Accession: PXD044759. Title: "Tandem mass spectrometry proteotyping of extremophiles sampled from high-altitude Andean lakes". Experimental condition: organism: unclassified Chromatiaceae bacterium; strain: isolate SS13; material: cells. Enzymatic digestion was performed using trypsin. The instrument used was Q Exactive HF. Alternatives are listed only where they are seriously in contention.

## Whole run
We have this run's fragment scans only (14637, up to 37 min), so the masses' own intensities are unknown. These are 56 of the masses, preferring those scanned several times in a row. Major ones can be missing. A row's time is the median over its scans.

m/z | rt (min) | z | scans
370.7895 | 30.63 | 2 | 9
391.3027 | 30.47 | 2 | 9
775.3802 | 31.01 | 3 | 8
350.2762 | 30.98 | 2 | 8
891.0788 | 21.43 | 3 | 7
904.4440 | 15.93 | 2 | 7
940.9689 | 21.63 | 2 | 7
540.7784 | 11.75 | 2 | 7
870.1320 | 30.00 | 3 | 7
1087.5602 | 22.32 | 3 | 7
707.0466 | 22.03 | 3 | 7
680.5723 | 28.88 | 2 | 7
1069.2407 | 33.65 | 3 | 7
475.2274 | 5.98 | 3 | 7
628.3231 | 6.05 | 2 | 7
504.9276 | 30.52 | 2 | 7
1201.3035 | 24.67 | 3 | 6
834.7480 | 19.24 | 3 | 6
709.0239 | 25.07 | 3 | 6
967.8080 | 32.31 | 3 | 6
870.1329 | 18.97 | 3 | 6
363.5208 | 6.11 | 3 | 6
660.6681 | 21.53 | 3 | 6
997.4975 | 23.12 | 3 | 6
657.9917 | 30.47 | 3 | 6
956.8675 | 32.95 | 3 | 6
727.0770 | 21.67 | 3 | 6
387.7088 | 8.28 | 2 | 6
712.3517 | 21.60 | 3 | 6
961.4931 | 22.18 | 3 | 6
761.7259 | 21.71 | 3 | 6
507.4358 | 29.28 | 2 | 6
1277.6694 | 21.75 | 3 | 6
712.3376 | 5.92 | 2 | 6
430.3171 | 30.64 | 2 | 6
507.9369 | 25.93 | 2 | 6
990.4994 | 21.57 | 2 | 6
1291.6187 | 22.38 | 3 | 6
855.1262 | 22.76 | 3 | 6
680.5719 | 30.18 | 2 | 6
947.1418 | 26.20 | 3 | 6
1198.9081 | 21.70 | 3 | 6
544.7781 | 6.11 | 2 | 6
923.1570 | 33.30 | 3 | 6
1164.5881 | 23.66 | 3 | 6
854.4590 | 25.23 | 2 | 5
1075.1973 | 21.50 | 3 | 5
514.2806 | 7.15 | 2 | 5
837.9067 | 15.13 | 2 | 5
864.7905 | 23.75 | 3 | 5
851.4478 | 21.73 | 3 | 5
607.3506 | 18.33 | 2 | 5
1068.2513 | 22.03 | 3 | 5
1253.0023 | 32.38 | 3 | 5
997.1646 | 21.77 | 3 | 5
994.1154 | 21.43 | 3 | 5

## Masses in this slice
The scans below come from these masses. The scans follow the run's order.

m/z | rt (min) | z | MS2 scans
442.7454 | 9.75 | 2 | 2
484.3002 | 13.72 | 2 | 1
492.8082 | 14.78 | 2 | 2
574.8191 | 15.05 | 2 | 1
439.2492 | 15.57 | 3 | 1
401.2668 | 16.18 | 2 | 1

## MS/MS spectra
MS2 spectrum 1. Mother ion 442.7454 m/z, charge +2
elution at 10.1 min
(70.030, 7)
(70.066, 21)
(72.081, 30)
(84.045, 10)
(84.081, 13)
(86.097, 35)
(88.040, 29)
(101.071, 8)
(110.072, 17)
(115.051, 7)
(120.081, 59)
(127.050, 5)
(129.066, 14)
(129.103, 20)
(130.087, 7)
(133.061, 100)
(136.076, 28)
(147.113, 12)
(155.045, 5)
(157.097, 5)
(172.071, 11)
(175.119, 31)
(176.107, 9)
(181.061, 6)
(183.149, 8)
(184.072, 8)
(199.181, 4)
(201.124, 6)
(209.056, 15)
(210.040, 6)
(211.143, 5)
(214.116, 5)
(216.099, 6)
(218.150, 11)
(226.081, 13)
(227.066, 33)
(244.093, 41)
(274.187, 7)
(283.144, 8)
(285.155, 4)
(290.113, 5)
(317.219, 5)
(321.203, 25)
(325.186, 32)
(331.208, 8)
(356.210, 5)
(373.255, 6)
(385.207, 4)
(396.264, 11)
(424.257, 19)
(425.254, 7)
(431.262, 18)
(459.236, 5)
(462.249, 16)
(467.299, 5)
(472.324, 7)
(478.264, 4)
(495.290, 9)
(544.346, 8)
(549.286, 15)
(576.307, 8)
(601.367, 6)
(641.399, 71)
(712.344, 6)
Match: DQPLNVAK (0.95)
Annotation:
| m/z | ion |
|---|---|
| 70.07 | imm P |
| 72.08 | imm V |
| 84.05 | imm Q-NH3 |
| 84.08 | imm K-NH3 |
| 86.10 | imm L/I |
| 88.04 | a(1) |
| 101.07 | imm Q |
| 129.10 | y(1)-H2O |
| 130.09 | y(1)-NH3 |
| 147.11 | y(1) |
| 201.12 | y(2)-NH3 |
| 216.10 | a(2) |
| 218.15 | y(2) |
| 226.08 | b(2)-H2O |
| 227.07 | b(2)-NH3 |
| 244.09 | b(2) |
| 285.16 | internal-NVA |
| 317.22 | y(3) |
| 321.20 | y(6)++ |
| 325.19 | internal-PLN |
| 424.26 | internal-PLNV |
| 431.26 | y(4) |
| 495.29 | internal-PLNVA |
| 544.35 | y(5) |
| 641.40 | y(6) |

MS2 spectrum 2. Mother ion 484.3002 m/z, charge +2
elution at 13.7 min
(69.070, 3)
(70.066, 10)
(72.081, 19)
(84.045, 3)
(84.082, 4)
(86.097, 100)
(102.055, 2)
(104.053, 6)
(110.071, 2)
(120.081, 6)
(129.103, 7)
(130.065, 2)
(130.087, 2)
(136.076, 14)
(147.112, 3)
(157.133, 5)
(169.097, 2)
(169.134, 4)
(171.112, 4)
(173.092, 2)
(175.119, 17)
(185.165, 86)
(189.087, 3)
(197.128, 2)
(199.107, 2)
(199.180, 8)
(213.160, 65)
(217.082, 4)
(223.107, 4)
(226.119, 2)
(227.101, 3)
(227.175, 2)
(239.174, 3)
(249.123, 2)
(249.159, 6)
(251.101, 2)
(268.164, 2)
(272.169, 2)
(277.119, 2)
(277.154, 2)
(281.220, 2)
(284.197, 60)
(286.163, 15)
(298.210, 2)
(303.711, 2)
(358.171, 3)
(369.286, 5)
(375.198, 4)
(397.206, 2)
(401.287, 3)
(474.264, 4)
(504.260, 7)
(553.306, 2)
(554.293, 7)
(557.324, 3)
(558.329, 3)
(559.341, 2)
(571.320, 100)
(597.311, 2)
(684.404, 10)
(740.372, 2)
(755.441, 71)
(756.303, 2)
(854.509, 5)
Match: IVAIPVAER (0.99)
Annotation:
| m/z | ion |
|---|---|
| 70.07 | imm P |
| 72.08 | imm V |
| 84.05 | imm E-H2O |
| 86.10 | imm L/I |
| 102.06 | imm E |
| 169.13 | internal-PV-CO |
| 171.11 | internal-VA |
| 175.12 | y(1) |
| 185.17 | a(2) |
| 197.13 | internal-PV |
| 213.16 | b(2) |
| 268.16 | internal-PVA |
| 284.20 | b(3) |
| 286.16 | y(5)++ |
| 358.17 | y(3)-NH3 |
| 375.20 | y(3) |
| 397.21 | internal-PVAE |
| 474.26 | y(4) |
| 553.31 | y(5)-H2O |
| 554.29 | y(5)-NH3 |
| 571.32 | y(5) |
| 684.40 | y(6) |
| 755.44 | y(7) |
| 854.51 | y(8) |

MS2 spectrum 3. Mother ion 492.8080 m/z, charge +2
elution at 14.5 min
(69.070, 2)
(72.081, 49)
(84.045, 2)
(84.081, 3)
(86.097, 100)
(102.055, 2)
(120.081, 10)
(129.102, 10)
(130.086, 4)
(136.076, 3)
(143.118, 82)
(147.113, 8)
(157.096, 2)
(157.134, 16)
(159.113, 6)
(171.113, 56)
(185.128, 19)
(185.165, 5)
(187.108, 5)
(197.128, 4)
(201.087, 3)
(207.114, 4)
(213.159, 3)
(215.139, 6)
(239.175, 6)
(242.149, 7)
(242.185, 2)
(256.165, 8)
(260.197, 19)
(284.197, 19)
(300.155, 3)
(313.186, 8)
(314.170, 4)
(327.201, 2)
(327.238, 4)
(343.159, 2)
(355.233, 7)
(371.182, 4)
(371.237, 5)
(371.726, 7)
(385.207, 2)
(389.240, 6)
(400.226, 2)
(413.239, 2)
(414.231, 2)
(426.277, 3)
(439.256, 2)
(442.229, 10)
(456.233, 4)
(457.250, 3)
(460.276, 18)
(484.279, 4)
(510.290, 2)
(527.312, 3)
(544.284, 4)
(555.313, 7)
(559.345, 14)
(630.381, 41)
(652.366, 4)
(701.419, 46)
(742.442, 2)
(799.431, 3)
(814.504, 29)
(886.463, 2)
Match: AVIAAVAELK (0.99)
Annotation:
| m/z | ion |
|---|---|
| 72.08 | imm V |
| 84.05 | imm E-H2O |
| 84.08 | imm K-NH3 |
| 86.10 | imm L/I |
| 102.06 | imm E |
| 129.10 | y(1)-H2O |
| 130.09 | y(1)-NH3 |
| 143.12 | a(2) |
| 147.11 | y(1) |
| 157.13 | internal-IA-CO |
| 171.11 | b(2) |
| 185.13 | internal-IA |
| 185.17 | internal-VI-CO |
| 201.09 | internal-AE |
| 213.16 | internal-VI |
| 242.15 | internal-AAV |
| 242.19 | y(2)-H2O |
| 256.17 | internal-IAA |
| 260.20 | y(2) |
| 284.20 | b(3) |
| 300.16 | internal-VAE |
| 313.19 | internal-AAVA |
| 314.17 | internal-AEL |
| 327.24 | a(4) |
| 355.23 | b(4) |
| 389.24 | y(3) |
| 413.24 | internal-VAEL |
| 460.28 | y(4) |
| 559.35 | y(5) |
| 630.38 | y(6) |
| 701.42 | y(7) |
| 814.50 | y(8) |

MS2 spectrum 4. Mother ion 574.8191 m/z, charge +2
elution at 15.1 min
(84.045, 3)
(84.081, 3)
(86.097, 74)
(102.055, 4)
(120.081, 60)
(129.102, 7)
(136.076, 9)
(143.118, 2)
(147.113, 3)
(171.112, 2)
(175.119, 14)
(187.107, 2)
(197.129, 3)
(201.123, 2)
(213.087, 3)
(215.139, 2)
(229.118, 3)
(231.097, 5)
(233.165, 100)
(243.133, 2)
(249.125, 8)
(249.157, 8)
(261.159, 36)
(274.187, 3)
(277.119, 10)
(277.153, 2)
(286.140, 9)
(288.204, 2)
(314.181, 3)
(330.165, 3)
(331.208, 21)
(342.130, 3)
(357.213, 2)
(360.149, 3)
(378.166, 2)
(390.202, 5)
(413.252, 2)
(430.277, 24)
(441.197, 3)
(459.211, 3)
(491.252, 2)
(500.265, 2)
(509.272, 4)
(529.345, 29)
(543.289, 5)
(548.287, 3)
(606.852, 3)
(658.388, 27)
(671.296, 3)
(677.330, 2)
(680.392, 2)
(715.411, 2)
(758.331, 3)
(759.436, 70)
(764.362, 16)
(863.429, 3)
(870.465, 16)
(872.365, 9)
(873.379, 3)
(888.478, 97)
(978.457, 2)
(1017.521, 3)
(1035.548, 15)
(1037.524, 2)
Match: LFETEVVGVR (0.99)
Annotation:
| m/z | ion |
|---|---|
| 84.05 | imm E-H2O |
| 86.10 | imm L/I |
| 102.06 | imm E |
| 120.08 | imm F |
| 175.12 | y(1) |
| 201.12 | internal-EV-CO |
| 213.09 | internal-ET-H2O |
| 229.12 | internal-EV |
| 231.10 | internal-ET |
| 233.17 | a(2) |
| 249.13 | internal-FE-CO |
| 261.16 | b(2) |
| 274.19 | y(2) |
| 277.12 | internal-FE |
| 314.18 | y(3)-NH3 |
| 330.17 | internal-TEV |
| 331.21 | y(3) |
| 378.17 | internal-FET |
| 390.20 | b(3) |
| 413.25 | y(4)-NH3 |
| 430.28 | y(4) |
| 459.21 | internal-ETEV |
| 491.25 | b(4) |
| 509.27 | y(9)-H2O++ |
| 529.35 | y(5) |
| 658.39 | y(6) |
| 759.44 | y(7) |
| 870.47 | y(8)-H2O |
| 888.48 | y(8) |
| 1035.55 | y(9) |

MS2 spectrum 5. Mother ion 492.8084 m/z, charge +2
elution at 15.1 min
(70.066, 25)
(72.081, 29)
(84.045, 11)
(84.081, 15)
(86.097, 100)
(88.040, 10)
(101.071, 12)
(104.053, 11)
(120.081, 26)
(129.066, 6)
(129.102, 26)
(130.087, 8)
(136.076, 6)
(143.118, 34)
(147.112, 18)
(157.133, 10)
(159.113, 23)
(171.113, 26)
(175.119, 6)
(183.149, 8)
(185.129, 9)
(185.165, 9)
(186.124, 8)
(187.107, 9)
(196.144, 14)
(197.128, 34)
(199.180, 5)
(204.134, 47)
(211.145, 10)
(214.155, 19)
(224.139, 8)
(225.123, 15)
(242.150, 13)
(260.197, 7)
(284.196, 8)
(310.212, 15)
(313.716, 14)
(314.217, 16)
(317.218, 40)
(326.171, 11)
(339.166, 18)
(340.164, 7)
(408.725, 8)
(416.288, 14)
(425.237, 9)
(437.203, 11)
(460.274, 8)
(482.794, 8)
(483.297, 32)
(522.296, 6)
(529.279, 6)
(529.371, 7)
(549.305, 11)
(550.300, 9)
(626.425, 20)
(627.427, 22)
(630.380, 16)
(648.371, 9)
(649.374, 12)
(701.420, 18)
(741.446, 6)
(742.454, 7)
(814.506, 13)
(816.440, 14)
Same precursor as scan 3. Shared peaks include scan 3's b(2), b(3), y(1), y(2), y(4), y(6), y(7) and y(8).
Match: AVIAAVAELK (0.99)
Annotation:
| m/z | ion |
|---|---|
| 72.08 | imm V |
| 84.05 | imm E-H2O |
| 84.08 | imm K-NH3 |
| 86.10 | imm L/I |
| 129.10 | y(1)-H2O |
| 130.09 | y(1)-NH3 |
| 143.12 | a(2) |
| 147.11 | y(1) |
| 171.11 | b(2) |
| 242.15 | internal-AAV |
| 260.20 | y(2) |
| 284.20 | b(3) |
| 460.27 | y(4) |
| 630.38 | y(6) |
| 701.42 | y(7) |
| 814.51 | y(8) |

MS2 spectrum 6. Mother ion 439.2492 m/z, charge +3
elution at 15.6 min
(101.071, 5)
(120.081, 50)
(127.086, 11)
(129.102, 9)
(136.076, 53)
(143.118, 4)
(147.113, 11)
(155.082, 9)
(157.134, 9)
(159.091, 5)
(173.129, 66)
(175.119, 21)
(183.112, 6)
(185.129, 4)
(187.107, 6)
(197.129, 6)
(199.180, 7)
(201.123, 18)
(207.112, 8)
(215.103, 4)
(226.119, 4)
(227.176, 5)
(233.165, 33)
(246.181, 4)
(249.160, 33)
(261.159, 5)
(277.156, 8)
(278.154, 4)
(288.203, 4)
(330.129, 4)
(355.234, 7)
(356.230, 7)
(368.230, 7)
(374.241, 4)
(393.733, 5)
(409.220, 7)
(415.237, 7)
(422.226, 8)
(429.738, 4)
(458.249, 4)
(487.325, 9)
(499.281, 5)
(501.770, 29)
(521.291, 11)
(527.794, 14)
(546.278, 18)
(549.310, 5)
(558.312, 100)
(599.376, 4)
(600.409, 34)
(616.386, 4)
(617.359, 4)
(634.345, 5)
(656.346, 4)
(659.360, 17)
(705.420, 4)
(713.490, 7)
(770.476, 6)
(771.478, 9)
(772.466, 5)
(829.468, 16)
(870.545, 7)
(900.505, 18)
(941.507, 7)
Match: FIGPAGLLHAYR picked at isotope +1 (0.99)
Annotation:
| m/z | ion |
|---|---|
| 120.08 | imm F |
| 136.08 | imm Y |
| 175.12 | y(1) |
| 226.12 | internal-GPA |
| 233.17 | a(2) |
| 261.16 | b(2) |
| 355.23 | internal-AGLL |
| 409.22 | y(3) |
| 415.24 | b(4) |
| 499.28 | y(9)++ |
| 527.79 | y(10)++ |
| 546.28 | y(4) |
| 659.36 | y(5) |
| 829.47 | y(7) |
| 900.51 | y(8) |

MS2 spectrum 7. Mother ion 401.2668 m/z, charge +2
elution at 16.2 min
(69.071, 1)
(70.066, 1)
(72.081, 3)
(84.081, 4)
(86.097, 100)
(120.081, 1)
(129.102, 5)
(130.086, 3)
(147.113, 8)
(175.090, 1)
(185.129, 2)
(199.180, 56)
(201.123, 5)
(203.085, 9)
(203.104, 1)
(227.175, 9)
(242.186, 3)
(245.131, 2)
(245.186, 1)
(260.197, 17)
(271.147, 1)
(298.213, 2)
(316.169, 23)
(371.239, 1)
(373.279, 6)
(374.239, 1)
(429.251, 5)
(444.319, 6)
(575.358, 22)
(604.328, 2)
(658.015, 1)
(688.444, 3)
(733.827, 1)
Match: LIMAILK (0.50); alternatively LIMAIIK (0.50)
Mass alone cannot separate the I and L versions.
Annotation for the leading candidate:
| m/z | ion |
|---|---|
| 84.08 | imm K-NH3 |
| 86.10 | imm L/I |
| 129.10 | y(1)-H2O |
| 130.09 | y(1)-NH3 |
| 147.11 | y(1) |
| 175.09 | internal-MA-CO |
| 185.13 | internal-AI |
| 199.18 | a(2) |
| 203.09 | internal-MA |
| 227.18 | b(2) |
| 242.19 | y(2)-H2O |
| 245.13 | internal-IM |
| 260.20 | y(2) |
| 298.21 | internal-AIL |
| 316.17 | internal-IMA |
| 373.28 | y(3) |
| 429.25 | b(4) |
| 444.32 | y(4) |
| 575.36 | y(5) |
| 688.44 | y(6) |

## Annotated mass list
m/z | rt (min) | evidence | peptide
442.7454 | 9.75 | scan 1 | DQPLNVAK
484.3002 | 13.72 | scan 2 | IVAIPVAER
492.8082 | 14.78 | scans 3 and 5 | AVIAAVAELK
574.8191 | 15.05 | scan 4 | LFETEVVGVR
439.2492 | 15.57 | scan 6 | FIGPAGLLHAYR picked at isotope +1
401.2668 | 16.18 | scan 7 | LIMAILK (I or L uncertain)